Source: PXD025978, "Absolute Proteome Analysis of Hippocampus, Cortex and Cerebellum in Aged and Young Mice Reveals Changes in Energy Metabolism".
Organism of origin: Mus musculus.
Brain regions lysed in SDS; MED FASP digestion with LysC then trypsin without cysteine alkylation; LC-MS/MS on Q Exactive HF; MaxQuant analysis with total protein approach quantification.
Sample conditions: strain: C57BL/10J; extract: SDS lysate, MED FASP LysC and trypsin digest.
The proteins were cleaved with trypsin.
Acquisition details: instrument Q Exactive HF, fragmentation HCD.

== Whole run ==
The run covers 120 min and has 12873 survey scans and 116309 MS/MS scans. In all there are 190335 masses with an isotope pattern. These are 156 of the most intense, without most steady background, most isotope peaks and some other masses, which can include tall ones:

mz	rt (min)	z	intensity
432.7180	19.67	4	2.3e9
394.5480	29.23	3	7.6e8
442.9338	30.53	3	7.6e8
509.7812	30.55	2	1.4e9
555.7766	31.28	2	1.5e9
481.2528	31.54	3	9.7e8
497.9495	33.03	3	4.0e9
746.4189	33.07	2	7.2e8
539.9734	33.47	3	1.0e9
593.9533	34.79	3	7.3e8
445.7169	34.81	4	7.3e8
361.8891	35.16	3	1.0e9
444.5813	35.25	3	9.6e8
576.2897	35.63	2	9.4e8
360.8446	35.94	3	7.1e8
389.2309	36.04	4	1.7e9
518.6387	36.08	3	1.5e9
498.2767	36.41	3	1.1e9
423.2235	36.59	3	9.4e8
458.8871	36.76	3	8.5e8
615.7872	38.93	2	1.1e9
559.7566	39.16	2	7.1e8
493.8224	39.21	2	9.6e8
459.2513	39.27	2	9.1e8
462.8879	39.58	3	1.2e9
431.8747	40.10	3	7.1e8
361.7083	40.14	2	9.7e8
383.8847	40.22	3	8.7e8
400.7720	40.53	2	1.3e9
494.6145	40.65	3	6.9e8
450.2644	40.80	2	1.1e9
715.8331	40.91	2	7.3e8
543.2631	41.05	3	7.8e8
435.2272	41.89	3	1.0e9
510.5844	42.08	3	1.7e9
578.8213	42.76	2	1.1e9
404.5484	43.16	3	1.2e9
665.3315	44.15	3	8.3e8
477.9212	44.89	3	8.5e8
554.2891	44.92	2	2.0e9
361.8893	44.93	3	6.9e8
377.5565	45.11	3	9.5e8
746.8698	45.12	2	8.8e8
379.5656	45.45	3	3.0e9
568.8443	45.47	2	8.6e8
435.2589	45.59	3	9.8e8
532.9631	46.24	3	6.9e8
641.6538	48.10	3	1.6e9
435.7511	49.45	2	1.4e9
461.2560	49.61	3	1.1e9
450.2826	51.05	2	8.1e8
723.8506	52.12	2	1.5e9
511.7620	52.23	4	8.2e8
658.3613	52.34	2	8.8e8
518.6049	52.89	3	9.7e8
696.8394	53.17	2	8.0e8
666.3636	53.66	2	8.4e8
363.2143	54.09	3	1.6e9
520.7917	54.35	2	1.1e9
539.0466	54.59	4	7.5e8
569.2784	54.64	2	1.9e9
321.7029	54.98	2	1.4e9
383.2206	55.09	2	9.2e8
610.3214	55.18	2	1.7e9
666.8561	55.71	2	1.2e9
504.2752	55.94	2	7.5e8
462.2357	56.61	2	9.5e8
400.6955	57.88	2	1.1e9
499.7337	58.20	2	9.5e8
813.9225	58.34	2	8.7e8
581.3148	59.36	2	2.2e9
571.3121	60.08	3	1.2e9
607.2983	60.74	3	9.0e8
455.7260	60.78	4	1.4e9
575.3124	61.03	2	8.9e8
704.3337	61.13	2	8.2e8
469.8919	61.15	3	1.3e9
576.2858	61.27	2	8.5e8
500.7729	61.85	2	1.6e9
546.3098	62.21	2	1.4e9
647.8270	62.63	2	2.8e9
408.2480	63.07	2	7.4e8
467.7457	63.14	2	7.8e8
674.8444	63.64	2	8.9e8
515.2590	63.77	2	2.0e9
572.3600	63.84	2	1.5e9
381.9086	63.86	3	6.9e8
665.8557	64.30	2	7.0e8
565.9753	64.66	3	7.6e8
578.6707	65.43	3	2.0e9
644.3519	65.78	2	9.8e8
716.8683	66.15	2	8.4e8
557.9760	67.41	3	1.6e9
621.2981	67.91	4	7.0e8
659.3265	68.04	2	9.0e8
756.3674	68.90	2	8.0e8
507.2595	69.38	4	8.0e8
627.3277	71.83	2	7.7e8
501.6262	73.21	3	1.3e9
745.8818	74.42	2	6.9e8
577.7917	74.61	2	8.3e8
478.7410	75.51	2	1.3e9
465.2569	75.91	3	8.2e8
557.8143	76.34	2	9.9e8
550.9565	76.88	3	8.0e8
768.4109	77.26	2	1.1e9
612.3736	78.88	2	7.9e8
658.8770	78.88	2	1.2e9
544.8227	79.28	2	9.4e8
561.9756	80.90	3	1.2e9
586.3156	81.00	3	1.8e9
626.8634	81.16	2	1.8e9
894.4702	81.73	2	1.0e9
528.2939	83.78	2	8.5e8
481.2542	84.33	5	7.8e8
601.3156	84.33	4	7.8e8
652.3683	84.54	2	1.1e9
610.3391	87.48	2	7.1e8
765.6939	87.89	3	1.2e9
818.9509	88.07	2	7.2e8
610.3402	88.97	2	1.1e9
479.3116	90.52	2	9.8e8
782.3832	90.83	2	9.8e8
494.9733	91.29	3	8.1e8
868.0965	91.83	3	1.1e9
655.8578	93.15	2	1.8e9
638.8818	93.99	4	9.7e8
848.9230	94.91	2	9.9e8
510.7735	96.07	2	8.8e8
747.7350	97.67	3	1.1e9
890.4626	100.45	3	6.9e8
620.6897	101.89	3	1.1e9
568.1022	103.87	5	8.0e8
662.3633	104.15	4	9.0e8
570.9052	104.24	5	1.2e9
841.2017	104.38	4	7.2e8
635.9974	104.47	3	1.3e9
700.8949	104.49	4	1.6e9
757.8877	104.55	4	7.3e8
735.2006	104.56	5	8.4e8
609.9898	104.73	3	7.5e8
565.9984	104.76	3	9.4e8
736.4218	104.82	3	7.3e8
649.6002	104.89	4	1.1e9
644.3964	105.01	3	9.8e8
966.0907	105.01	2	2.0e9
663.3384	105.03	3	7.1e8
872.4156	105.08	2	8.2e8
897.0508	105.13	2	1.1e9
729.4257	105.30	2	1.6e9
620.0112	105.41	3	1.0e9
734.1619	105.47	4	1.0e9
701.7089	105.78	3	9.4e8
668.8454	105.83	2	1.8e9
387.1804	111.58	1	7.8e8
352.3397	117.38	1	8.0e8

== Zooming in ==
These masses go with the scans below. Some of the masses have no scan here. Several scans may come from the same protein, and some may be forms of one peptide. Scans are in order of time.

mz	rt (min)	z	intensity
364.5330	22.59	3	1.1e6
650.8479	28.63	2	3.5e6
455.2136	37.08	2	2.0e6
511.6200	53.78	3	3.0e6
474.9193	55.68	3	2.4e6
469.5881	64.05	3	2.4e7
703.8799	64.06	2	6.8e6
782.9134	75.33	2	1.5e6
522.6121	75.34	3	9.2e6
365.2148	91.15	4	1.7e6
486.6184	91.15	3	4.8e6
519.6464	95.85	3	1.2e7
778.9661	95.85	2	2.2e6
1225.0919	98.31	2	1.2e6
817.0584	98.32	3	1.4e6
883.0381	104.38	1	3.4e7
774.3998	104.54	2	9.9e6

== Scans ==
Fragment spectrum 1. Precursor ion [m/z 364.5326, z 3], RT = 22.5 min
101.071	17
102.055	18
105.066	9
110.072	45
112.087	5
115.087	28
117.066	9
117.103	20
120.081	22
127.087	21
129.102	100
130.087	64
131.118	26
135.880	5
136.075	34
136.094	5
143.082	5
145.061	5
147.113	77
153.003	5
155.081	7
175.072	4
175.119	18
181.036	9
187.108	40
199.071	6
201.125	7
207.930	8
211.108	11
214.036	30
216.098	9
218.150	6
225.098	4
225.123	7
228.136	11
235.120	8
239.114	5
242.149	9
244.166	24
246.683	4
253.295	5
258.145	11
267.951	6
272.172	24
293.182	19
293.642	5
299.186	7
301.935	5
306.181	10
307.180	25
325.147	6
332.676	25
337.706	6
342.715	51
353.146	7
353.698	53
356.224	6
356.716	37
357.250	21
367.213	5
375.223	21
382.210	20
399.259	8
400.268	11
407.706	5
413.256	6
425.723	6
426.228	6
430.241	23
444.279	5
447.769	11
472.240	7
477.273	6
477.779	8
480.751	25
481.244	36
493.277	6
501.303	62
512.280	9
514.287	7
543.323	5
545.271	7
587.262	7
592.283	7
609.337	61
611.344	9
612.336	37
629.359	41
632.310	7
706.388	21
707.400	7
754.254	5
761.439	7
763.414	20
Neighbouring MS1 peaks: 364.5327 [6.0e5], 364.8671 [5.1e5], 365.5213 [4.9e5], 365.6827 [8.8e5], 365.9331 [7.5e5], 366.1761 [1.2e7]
Proposed sequence: IQSGPPHVEK (confidence 0.99)
Source protein: 5-oxoprolinase (Oplah, Q8K010)
Matched peaks: {"Q immonium": 101.071, "E immonium": 102.055, "H immonium": 110.072, "y1-H2O": 129.102, "y1-NH3": 130.087, "y1": 147.113, "b2-NH3": 225.123, "b2": 242.149, "y2-H2O": 258.145, "y6^2": 353.698, "y3": 375.223, "y7^2": 382.210, "y8^2": 425.723, "y8^2+i": 426.228, "y9-H2O^2": 480.751, "y9-NH3^2": 481.244, "y4": 512.280, "y5": 609.337, "y6": 706.388, "y7": 763.414}

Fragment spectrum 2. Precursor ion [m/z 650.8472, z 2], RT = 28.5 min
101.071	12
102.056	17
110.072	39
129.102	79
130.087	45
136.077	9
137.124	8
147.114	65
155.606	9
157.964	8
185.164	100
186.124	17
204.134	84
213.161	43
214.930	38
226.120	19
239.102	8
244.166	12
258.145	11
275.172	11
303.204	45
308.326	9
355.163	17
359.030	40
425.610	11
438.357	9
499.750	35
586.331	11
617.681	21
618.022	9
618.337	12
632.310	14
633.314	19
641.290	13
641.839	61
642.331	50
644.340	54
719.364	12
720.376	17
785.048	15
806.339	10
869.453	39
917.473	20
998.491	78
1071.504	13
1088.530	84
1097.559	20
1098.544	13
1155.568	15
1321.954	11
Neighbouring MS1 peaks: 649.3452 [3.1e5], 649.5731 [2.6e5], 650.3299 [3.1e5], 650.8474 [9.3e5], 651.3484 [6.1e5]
Proposed sequence: no peptide assigned

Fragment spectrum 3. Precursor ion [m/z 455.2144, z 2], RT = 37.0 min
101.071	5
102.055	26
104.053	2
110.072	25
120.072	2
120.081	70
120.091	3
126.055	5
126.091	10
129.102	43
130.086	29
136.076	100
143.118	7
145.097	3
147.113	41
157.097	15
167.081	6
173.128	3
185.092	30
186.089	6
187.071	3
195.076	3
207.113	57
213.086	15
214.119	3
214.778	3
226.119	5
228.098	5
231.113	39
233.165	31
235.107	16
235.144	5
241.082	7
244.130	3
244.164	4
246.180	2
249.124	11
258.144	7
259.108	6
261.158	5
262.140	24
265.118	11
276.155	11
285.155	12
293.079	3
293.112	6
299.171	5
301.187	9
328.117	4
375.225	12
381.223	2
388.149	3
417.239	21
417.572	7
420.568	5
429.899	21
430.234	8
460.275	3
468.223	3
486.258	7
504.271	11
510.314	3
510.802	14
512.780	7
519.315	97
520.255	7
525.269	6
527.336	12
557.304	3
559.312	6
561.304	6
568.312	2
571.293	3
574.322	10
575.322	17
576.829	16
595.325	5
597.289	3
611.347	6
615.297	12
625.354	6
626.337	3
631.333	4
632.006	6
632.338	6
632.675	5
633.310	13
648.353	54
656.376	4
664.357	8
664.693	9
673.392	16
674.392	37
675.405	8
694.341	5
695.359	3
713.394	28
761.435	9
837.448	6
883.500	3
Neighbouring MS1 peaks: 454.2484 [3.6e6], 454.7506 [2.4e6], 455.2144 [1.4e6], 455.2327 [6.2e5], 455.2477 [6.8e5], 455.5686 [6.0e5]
Proposed sequence: EFEEIDK (confidence 0.98)
Source protein: Tyrosine-protein phosphatase non-receptor type 1 (Ptpn1, P35821)
Matched peaks: {"a1": 102.055, "F immonium": 120.081, "y1-H2O": 129.102, "y1-NH3": 130.086, "y1": 147.113, "y2-H2O": 244.130, "a2": 249.124, "b2-H2O": 259.108, "y2": 262.140, "y3": 375.225, "b3-H2O": 388.149, "y4-H2O": 486.258, "y4": 504.271, "y5-H2O": 615.297, "y5": 633.310}

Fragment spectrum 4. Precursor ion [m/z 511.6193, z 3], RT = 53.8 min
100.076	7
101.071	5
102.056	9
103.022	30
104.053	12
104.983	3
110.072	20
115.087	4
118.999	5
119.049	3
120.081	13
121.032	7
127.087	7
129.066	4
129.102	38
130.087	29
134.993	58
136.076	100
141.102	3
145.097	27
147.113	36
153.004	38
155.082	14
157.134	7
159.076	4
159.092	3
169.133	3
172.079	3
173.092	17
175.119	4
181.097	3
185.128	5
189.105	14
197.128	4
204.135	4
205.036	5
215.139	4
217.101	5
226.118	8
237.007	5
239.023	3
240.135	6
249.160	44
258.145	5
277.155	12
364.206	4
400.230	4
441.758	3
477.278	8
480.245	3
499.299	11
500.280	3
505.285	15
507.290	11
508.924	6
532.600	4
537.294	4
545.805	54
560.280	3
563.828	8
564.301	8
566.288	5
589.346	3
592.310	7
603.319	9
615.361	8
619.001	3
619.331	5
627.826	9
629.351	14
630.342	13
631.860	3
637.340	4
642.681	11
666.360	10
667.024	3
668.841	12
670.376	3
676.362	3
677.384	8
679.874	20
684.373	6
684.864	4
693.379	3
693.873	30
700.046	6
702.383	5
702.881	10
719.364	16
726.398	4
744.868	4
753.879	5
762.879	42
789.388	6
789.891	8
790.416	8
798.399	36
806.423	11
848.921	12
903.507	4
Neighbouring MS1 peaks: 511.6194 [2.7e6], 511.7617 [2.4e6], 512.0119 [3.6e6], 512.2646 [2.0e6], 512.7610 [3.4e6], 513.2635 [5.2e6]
Proposed sequence: SRGVVMLNRIMEK (confidence 0.99)
Source protein: Tyrosine-protein phosphatase non-receptor type 1 (Ptpn1, P35821)
Matched peaks: {"E immonium": 102.056, "M immonium": 104.053, "y1-H2O": 129.102, "y1-NH3": 130.087, "y1": 147.113, "y2-H2O": 258.145, "b4": 400.230, "b5": 499.299, "b9^2": 507.290, "b10^2": 563.828, "b11^2": 629.351, "b6": 630.342, "b12-H2O^2": 684.864, "b12^2": 693.873, "b7-NH3": 726.398, "y6": 790.416, "y7": 903.507}

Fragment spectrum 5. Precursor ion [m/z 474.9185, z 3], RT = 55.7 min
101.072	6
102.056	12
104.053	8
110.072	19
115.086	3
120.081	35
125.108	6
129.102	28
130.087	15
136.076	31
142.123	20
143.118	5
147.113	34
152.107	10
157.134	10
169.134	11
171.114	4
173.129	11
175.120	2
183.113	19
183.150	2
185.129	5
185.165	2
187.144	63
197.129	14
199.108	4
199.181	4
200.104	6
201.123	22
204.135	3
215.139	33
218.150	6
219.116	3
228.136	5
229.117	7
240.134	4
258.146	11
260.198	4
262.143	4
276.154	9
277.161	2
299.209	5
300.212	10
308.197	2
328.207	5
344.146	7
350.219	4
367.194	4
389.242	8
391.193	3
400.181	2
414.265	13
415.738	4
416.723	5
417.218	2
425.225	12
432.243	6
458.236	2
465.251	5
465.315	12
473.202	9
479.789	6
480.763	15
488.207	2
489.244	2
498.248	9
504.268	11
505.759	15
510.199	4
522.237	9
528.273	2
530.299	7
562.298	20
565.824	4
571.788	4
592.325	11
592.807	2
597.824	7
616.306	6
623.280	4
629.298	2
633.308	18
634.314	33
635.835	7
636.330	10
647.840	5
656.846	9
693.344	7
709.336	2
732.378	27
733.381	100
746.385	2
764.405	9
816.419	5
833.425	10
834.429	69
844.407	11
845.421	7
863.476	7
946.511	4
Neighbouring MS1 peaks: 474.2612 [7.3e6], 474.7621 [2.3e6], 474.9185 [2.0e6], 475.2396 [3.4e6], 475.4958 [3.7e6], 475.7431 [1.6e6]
Proposed sequence: EVALM[Oxidation]VQERFGK (confidence 0.98)
Source protein: Alpha-aminoadipic semialdehyde dehydrogenase (Aldh7a1, Q9DBF1)
Matched peaks: {"Q immonium": 101.072, "a1": 102.056, "M immonium": 104.053, "F immonium": 120.081, "y1-H2O": 129.102, "y1-NH3": 130.087, "y1": 147.113, "a2": 201.123, "y2": 204.135, "b2": 229.117, "y7^2": 432.243, "y8^2": 505.759, "y9-CH4SO^2": 530.299, "y9^2": 562.298, "y10-CH4SO^2": 565.824, "y10^2": 597.824, "y6": 764.405, "y7": 863.476, "y8-CH4SO": 946.511}
Likely also present: LTVEDLEK [z=2] - b2 215.139, y2 276.154, y3 389.242, y4 504.268, y5 633.308, y6 732.378, y7 833.425

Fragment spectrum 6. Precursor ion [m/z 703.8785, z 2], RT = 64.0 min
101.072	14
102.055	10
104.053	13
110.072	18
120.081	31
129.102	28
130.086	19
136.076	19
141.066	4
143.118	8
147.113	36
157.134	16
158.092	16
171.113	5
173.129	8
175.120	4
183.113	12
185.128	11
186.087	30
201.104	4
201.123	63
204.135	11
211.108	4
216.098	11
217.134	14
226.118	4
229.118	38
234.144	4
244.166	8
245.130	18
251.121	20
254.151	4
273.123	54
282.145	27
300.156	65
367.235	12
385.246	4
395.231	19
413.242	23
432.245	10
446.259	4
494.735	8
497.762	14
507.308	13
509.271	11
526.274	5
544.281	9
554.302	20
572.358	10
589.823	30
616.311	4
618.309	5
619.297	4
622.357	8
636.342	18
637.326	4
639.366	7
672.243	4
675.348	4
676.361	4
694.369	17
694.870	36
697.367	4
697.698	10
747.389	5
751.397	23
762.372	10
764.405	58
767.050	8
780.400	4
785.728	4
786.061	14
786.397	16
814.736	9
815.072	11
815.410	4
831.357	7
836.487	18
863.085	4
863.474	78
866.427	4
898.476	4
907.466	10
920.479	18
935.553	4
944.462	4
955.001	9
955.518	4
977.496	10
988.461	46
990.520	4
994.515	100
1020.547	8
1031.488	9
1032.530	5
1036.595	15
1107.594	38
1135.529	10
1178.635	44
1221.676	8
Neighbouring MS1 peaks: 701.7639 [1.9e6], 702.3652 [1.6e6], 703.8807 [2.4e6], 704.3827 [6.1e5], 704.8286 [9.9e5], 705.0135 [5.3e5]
Compared with scan 5, this peptide measures about 15.99 Da lighter. The peaks in common include that scan's b2, y1, y2, y6, y7 and y7^2. Moved by the same mass, divided by the ion's charge: scan 5's y8^2 to 497.762, y9^2 to 554.302, y10^2 to 589.823.
Proposed sequence: EVALMVQERFGK (confidence 0.99)
Source protein: Alpha-aminoadipic semialdehyde dehydrogenase (Aldh7a1, Q9DBF1)
Matched peaks: {"Q immonium": 101.072, "a1": 102.055, "M immonium": 104.053, "F immonium": 120.081, "y1-H2O": 129.102, "y1-NH3": 130.086, "int(VA-CO)": 143.118, "y1": 147.113, "int(AL-CO)": 157.134, "int(VA)": 171.113, "int(AL)": 185.128, "a2": 201.123, "y2": 204.135, "b2-H2O": 211.108, "b2": 229.118, "int(LM)": 245.130, "b3-H2O": 282.145, "b3": 300.156, "a4": 385.246, "b4-H2O": 395.231, "b4": 413.242, "y7^2": 432.245, "y8^2": 497.762, "y4": 507.308, "b5-H2O": 526.274, "b5": 544.281, "y9^2": 554.302, "y10^2": 589.823, "y5": 636.342, "precursor-H2O^2": 694.870, "y6": 764.405, "y7": 863.474, "y8-NH3": 977.496, "y8": 994.515, "y9": 1107.594, "y10": 1178.635}

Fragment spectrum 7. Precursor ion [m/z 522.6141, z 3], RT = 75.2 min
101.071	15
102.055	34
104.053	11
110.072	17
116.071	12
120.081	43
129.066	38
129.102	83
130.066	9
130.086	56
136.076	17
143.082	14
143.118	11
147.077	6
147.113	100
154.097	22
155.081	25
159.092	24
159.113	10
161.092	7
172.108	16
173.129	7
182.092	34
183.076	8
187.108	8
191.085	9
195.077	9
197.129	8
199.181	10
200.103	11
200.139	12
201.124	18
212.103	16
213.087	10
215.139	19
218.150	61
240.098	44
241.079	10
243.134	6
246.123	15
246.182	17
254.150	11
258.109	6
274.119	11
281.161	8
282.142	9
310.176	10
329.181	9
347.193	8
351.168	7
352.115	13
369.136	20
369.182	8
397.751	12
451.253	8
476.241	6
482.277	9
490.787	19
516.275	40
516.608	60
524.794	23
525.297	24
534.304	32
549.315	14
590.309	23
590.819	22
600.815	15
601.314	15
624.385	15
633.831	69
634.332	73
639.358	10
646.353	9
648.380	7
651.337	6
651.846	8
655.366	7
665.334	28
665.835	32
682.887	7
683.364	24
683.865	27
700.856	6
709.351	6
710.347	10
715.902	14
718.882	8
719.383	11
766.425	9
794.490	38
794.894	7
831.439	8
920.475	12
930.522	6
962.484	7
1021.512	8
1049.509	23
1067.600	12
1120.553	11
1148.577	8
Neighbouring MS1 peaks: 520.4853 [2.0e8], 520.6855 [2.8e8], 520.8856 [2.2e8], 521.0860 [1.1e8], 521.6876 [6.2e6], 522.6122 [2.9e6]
Proposed sequence: QAVSMFVRAVEEAK as its M+1 isotope (confidence 0.99)
Source protein: Alpha-aminoadipic semialdehyde dehydrogenase (Aldh7a1, Q9DBF1)
Matched peaks: {"a1": 101.071, "E immonium": 102.055, "M immonium": 104.053, "F immonium": 120.081, "y1-H2O": 129.102, "y1-NH3": 130.086, "y1": 147.113, "int(VS-CO)": 159.113, "a2": 172.108, "b2-H2O": 182.092, "b2-NH3": 183.076, "int(VS)": 187.108, "b2": 200.103, "y2-H2O": 200.139, "y2-NH3": 201.124, "y2": 218.150, "b3-H2O": 281.161, "b3-NH3": 282.142, "y3-H2O": 329.181, "y3": 347.193, "y4": 476.241, "precursor-H2O^3": 516.275, "precursor-H2O^3+i": 516.608, "y9^2": 524.794, "y9^2+i": 525.297, "y10^2": 590.309, "b11-H2O^2": 600.815, "b11-H2O^2+i": 601.314, "y11^2": 633.831, "y11^2+i": 634.332, "b12-H2O^2": 665.334, "b12-H2O^2+i": 665.835, "y12^2": 683.364, "y12^2+i": 683.865, "b13-H2O^2": 700.856, "y13^2": 718.882, "y13^2+i": 719.383}

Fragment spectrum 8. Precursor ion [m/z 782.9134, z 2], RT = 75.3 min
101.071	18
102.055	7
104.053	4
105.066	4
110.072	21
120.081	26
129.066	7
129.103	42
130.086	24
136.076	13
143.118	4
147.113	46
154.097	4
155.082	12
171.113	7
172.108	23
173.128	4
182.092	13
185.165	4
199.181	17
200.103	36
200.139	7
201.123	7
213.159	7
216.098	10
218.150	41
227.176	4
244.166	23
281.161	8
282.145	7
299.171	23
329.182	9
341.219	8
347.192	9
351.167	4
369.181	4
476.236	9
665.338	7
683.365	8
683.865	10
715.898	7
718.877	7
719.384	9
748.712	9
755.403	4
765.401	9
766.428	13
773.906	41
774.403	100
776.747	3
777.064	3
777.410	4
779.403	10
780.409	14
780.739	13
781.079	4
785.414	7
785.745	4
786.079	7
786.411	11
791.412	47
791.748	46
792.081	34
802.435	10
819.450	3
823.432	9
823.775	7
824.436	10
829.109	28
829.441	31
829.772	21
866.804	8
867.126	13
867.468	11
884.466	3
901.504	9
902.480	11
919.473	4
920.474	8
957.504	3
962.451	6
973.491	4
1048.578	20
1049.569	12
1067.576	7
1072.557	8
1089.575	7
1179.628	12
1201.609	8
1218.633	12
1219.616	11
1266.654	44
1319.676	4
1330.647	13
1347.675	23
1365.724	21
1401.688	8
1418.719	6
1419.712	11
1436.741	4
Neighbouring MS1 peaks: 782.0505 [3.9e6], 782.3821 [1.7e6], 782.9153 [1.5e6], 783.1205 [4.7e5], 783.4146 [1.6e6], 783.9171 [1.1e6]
Proposed sequence: QAVSMFVRAVEEAK (confidence 0.99)
Source protein: Alpha-aminoadipic semialdehyde dehydrogenase (Aldh7a1, Q9DBF1)
Matched peaks: {"a1": 101.071, "E immonium": 102.055, "M immonium": 104.053, "F immonium": 120.081, "y1-H2O": 129.103, "y1-NH3": 130.086, "int(AV-CO)": 143.118, "y1": 147.113, "int(AV)": 171.113, "a2": 172.108, "b2-H2O": 182.092, "b2": 200.103, "y2-H2O": 200.139, "y2-NH3": 201.123, "y2": 218.150, "b3-H2O": 281.161, "b3-NH3": 282.145, "b3": 299.171, "y3-H2O": 329.182, "y3": 347.192, "b4-NH3": 369.181, "y4": 476.236, "b12-H2O^2": 665.338, "y12^2": 683.365, "y12^2+i": 683.865, "y13^2": 718.877, "y13^2+i": 719.384, "precursor-H2O^2": 773.906, "precursor-NH3^2": 774.403, "y7-NH3": 785.414, "y7": 802.435, "y8": 901.504, "b8": 919.473, "b9-NH3": 973.491, "y9": 1048.578, "b10-NH3": 1072.557, "b10": 1089.575, "y10": 1179.628, "b11-NH3": 1201.609, "b11": 1218.633, "y11": 1266.654, "a12": 1319.676, "b12-NH3": 1330.647, "b12": 1347.675, "y12": 1365.724, "b13-NH3": 1401.688, "b13": 1418.719, "y13-NH3": 1419.712, "y13": 1436.741}

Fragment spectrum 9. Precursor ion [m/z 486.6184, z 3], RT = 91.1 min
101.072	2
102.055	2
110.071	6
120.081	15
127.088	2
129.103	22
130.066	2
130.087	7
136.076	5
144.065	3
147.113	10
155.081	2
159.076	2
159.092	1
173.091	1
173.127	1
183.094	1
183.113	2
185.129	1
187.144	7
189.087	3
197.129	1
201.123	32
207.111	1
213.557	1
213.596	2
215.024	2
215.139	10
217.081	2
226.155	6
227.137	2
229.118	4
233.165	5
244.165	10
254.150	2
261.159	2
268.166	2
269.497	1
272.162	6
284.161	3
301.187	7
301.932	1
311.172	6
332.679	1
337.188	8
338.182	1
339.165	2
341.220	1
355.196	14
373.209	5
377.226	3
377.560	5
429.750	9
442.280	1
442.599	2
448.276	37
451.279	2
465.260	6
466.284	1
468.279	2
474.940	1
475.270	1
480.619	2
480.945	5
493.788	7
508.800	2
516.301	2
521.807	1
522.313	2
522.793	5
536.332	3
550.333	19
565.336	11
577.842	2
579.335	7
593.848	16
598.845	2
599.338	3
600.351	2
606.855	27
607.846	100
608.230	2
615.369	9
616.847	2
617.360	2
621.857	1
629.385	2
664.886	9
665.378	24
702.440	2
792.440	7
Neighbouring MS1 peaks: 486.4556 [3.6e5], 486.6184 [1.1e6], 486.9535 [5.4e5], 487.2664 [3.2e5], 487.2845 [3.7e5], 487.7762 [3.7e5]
Proposed sequence: DLGRIFRWLGPK (confidence 0.99)
Source protein: Alpha-aminoadipic semialdehyde dehydrogenase (Aldh7a1, Q9DBF1)
Matched peaks: {"F immonium": 120.081, "int(GP-CO)": 127.088, "y1-H2O": 129.103, "y1-NH3": 130.087, "y1": 147.113, "int(GP)": 155.081, "W immonium": 159.092, "a2": 201.123, "y2-H2O": 226.155, "y2-NH3": 227.137, "b2": 229.118, "int(IF-CO)": 233.165, "y2": 244.165, "int(IF)": 261.159, "int(LGP)": 268.166, "y3-NH3": 284.161, "y3": 301.187, "b7^2": 429.750, "y11^3": 448.276, "precursor-H2O^3": 480.619, "precursor-NH3^3": 480.945, "y8^2": 508.800, "b8^2": 522.793, "b9^2": 579.335, "b10-H2O^2": 598.845, "b10-NH3^2": 599.338, "y5": 600.351, "y10-NH3^2": 606.855, "b10^2": 607.846, "y10^2": 615.369}

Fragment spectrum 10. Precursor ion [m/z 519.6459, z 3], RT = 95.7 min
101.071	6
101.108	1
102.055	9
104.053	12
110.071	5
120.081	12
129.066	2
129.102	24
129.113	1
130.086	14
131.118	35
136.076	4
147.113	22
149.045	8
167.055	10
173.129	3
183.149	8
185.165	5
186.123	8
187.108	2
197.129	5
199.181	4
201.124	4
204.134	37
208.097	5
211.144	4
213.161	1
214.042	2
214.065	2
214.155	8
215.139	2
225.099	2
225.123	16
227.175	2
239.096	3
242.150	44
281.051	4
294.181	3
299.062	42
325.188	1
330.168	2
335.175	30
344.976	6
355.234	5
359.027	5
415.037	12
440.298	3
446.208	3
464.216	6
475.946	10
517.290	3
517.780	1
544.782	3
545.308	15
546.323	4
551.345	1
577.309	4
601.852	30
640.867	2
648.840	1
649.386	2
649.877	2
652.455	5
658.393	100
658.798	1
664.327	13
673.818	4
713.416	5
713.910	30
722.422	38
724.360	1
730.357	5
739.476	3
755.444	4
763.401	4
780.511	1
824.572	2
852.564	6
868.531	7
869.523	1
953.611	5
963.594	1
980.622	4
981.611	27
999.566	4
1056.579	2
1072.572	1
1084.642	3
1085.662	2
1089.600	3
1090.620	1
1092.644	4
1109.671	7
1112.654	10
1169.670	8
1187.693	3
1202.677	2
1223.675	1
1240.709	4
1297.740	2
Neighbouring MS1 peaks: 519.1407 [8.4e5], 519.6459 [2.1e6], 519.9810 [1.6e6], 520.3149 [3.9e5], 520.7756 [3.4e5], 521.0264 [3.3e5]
Proposed sequence: IQLLGRLVSLEMGK (confidence 0.99)
Source protein: Alpha-aminoadipic semialdehyde dehydrogenase (Aldh7a1, Q9DBF1)
Matched peaks: {"Q immonium": 101.071, "K immonium": 101.108, "E immonium": 102.055, "M immonium": 104.053, "y1-H2O": 129.102, "R immonium": 129.113, "y1-NH3": 130.086, "y1": 147.113, "int(SL-CO)": 173.129, "int(LV-CO)": 185.165, "y2-H2O": 186.123, "y2-NH3": 187.108, "int(LL-CO)": 199.181, "int(SL)": 201.124, "y2": 204.134, "int(LV)": 213.161, "a2": 214.155, "b2-NH3": 225.123, "int(LL)": 227.175, "b2": 242.150, "int(SLE)": 330.168, "y3": 335.175, "b3": 355.234, "int(LLGR)": 440.298, "y4-H2O": 446.208, "y4": 464.216, "y10^2": 545.308, "y11^2": 601.852, "y12-H2O^2": 649.386, "y12-NH3^2": 649.877, "y12^2": 658.393, "y6": 664.327, "y13-H2O^2": 713.416, "y13-NH3^2": 713.910, "y13^2": 722.422, "y7": 763.401, "b9-NH3": 963.594, "b9": 980.622, "y10-NH3": 1072.572, "y10": 1089.600}

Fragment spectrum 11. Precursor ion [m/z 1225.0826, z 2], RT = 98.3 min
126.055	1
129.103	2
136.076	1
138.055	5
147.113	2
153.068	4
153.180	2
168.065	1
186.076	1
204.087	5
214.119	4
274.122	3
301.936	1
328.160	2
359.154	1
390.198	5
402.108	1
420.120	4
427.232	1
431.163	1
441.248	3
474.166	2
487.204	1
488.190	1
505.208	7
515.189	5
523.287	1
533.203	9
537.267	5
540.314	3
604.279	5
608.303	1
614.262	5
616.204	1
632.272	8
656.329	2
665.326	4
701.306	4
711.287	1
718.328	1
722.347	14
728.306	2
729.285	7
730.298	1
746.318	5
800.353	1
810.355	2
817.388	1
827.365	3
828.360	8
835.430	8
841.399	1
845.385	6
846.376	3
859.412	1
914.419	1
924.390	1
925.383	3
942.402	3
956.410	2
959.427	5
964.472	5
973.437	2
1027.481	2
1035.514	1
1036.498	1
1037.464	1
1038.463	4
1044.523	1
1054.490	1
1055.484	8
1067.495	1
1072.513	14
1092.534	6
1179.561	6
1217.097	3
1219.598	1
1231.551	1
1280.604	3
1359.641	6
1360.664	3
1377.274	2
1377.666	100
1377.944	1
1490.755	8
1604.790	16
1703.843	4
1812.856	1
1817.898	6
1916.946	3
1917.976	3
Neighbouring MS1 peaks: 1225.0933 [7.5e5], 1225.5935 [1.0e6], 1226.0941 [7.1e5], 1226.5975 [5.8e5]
Proposed sequence: GSDCGIVNVNIPTSGAEIGGAFGGEK (confidence 0.90)
Source protein: Alpha-aminoadipic semialdehyde dehydrogenase (Aldh7a1, Q9DBF1)
Matched peaks: {"y1-H2O": 129.103, "y1": 147.113, "int(VN)": 214.119, "int(CGI)": 274.122, "int(NVN)": 328.160, "y4": 390.198, "b5-H2O": 402.108, "b5": 420.120, "int(VNVN)": 427.232, "int(NVNI)": 441.248, "a6": 505.208, "b6-H2O": 515.189, "b6": 533.203, "y5": 537.267, "a7": 604.279, "y6": 608.303, "b7-H2O": 614.262, "b7": 632.272, "y7": 665.326, "y8": 722.347, "b8-H2O": 728.306, "b8-NH3": 729.285, "b8": 746.318, "a9": 817.388, "b9-H2O": 827.365, "b9-NH3": 828.360, "y9": 835.430, "b9": 845.385, "b10-NH3": 942.402, "b10": 959.427, "y10": 964.472, "y11": 1035.514, "b11-H2O": 1054.490, "b11-NH3": 1055.484, "b11": 1072.513, "y12": 1092.534, "y13": 1179.561, "y14": 1280.604, "y15-H2O": 1359.641, "y15": 1377.666, "y16": 1490.755, "y17": 1604.790, "y18": 1703.843, "y19": 1817.898}

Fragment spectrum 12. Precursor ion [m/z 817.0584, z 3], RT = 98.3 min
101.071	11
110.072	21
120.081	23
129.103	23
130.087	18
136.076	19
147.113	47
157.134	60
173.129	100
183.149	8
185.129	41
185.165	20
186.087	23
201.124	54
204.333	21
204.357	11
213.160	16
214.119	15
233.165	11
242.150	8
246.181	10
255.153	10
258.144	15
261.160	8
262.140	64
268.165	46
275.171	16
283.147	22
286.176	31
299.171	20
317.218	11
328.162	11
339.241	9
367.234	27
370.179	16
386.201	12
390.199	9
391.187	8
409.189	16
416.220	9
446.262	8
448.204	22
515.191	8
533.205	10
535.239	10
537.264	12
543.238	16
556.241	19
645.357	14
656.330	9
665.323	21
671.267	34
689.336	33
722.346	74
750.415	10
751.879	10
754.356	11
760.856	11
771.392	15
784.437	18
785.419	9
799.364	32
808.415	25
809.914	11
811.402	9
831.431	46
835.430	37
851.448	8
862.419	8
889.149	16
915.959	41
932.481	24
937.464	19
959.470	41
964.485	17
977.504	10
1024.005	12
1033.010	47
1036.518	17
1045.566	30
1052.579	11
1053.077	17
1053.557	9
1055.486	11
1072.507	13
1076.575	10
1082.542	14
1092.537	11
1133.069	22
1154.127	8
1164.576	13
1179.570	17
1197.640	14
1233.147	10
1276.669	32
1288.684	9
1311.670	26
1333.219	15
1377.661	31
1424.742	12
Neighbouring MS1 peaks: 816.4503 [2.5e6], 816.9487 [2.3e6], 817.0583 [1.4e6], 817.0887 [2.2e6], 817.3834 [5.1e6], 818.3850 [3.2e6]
The same neutral mass as scan 11, in a different charge state and at about the same time. The peaks in common include that scan's y5, y7, y8, y9, y10, y12, y13 and y15.
Proposed sequence: GSDCGIVNVNIPTSGAEIGGAFGGEK (confidence 0.90)
Source protein: Alpha-aminoadipic semialdehyde dehydrogenase (Aldh7a1, Q9DBF1)
Matched peaks: {"F immonium": 120.081, "y1-H2O": 129.103, "y1-NH3": 130.087, "y1": 147.113, "y2-H2O": 258.144, "y4": 390.199, "b6-H2O": 515.191, "b6": 533.205, "y5": 537.264, "y7": 665.323, "y15^2": 689.336, "y8": 722.346, "y9": 835.430, "y10": 964.485, "b11-NH3": 1055.486, "b11": 1072.507, "y12": 1092.537, "y13": 1179.570, "y15": 1377.661}
Likely also present: AITVFSPDGHLFQVEYAQEAVK [z=3] - b2 185.129, y2 246.181, b3 286.176, y3 317.218, y4 446.262, y6 645.357, y7 808.415, y8 937.464, y12 1424.742

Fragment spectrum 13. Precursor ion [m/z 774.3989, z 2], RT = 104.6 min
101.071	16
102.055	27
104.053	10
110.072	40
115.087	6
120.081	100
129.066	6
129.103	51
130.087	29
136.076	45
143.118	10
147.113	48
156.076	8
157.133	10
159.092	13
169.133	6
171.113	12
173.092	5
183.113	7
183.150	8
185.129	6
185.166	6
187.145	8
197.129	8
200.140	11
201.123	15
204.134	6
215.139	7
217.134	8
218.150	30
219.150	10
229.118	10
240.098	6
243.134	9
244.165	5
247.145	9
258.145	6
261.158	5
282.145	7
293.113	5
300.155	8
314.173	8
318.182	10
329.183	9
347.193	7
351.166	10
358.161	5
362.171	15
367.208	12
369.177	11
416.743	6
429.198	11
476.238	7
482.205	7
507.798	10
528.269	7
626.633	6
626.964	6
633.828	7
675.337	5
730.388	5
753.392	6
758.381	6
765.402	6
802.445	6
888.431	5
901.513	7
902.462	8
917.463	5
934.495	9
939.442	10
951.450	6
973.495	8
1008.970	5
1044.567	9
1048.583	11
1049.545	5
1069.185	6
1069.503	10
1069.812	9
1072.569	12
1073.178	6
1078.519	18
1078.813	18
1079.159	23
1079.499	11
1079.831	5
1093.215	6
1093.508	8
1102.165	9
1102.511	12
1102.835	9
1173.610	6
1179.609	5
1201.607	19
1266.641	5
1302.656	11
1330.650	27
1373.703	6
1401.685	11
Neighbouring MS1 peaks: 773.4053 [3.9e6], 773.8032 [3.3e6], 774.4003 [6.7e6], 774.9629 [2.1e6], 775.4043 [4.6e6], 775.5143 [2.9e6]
Relative to scan 8, this peptide measures about 17.03 Da lighter. Shared peaks include scan 8's y2, y3, y4, y7, y8, y9, y10 and y11. Shifted by that mass: that scan's b3 to 282.145, b8 to 902.462, b10 to 1072.569, b11 to 1201.607, b12 to 1330.650.
Proposed sequence: [Gln->pyro-Glu]-QAVSMFVRAVEEAK (confidence 0.99)
Source protein: Alpha-aminoadipic semialdehyde dehydrogenase (Aldh7a1, Q9DBF1)
Matched peaks: {"Q immonium": 101.071, "E immonium": 102.055, "M immonium": 104.053, "F immonium": 120.081, "y1-H2O": 129.103, "y1-NH3": 130.087, "y1": 147.113, "y2-H2O": 200.140, "y2-NH3": 201.123, "y2": 218.150, "int(AVS)": 258.145, "b3": 282.145, "int(AVE)": 300.155, "y3-H2O": 329.183, "y3": 347.193, "b4-H2O": 351.166, "int(VEE)": 358.161, "b4": 369.177, "int(AVEE)": 429.198, "y4": 476.238, "b5-H2O": 482.205, "b10-NH3^2": 528.269, "y11^2": 633.828, "precursor-H2O^2": 765.402, "y7": 802.445, "y8": 901.513, "b8": 902.462, "b9": 973.495, "a10": 1044.567, "y9": 1048.583, "b10": 1072.569, "a11": 1173.610, "y10": 1179.609, "b11": 1201.607, "y11": 1266.641, "a12": 1302.656, "b12": 1330.650, "b13": 1401.685}

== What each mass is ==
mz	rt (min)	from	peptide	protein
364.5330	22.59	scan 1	IQSGPPHVEK	Oplah
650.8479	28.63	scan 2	not assigned	-
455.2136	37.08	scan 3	EFEEIDK	Ptpn1
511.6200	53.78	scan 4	SRGVVMLNRIMEK	Ptpn1
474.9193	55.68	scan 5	EVALM[Oxidation]VQERFGK	Aldh7a1
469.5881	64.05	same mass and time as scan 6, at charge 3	EVALMVQERFGK	Aldh7a1
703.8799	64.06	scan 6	EVALMVQERFGK	Aldh7a1
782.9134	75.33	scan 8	QAVSMFVRAVEEAK	Aldh7a1
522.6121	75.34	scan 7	QAVSMFVRAVEEAK as its M+1 isotope	Aldh7a1
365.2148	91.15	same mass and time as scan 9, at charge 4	DLGRIFRWLGPK	Aldh7a1
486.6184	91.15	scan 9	DLGRIFRWLGPK	Aldh7a1
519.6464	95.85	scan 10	IQLLGRLVSLEMGK	Aldh7a1
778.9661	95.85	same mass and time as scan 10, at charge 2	IQLLGRLVSLEMGK	Aldh7a1
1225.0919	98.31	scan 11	GSDCGIVNVNIPTSGAEIGGAFGGEK	Aldh7a1
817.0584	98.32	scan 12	GSDCGIVNVNIPTSGAEIGGAFGGEK	Aldh7a1
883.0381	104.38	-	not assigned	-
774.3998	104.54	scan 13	[Gln->pyro-Glu]-QAVSMFVRAVEEAK	Aldh7a1

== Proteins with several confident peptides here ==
- Scans 3 and 4: 2 peptides of Tyrosine-protein phosphatase non-receptor type 1 (Ptpn1, P35821). These scans cover residues 6-12 and 104-116 of its 432 residues.
- Scans 5, 6, 7, 8, 9, 10, 11, 12 and 13: 5 peptides of Alpha-aminoadipic semialdehyde dehydrogenase (Aldh7a1, Q9DBF1). These scans cover residues 125-138, 281-292, 376-389 and 463-500 of its 539 residues.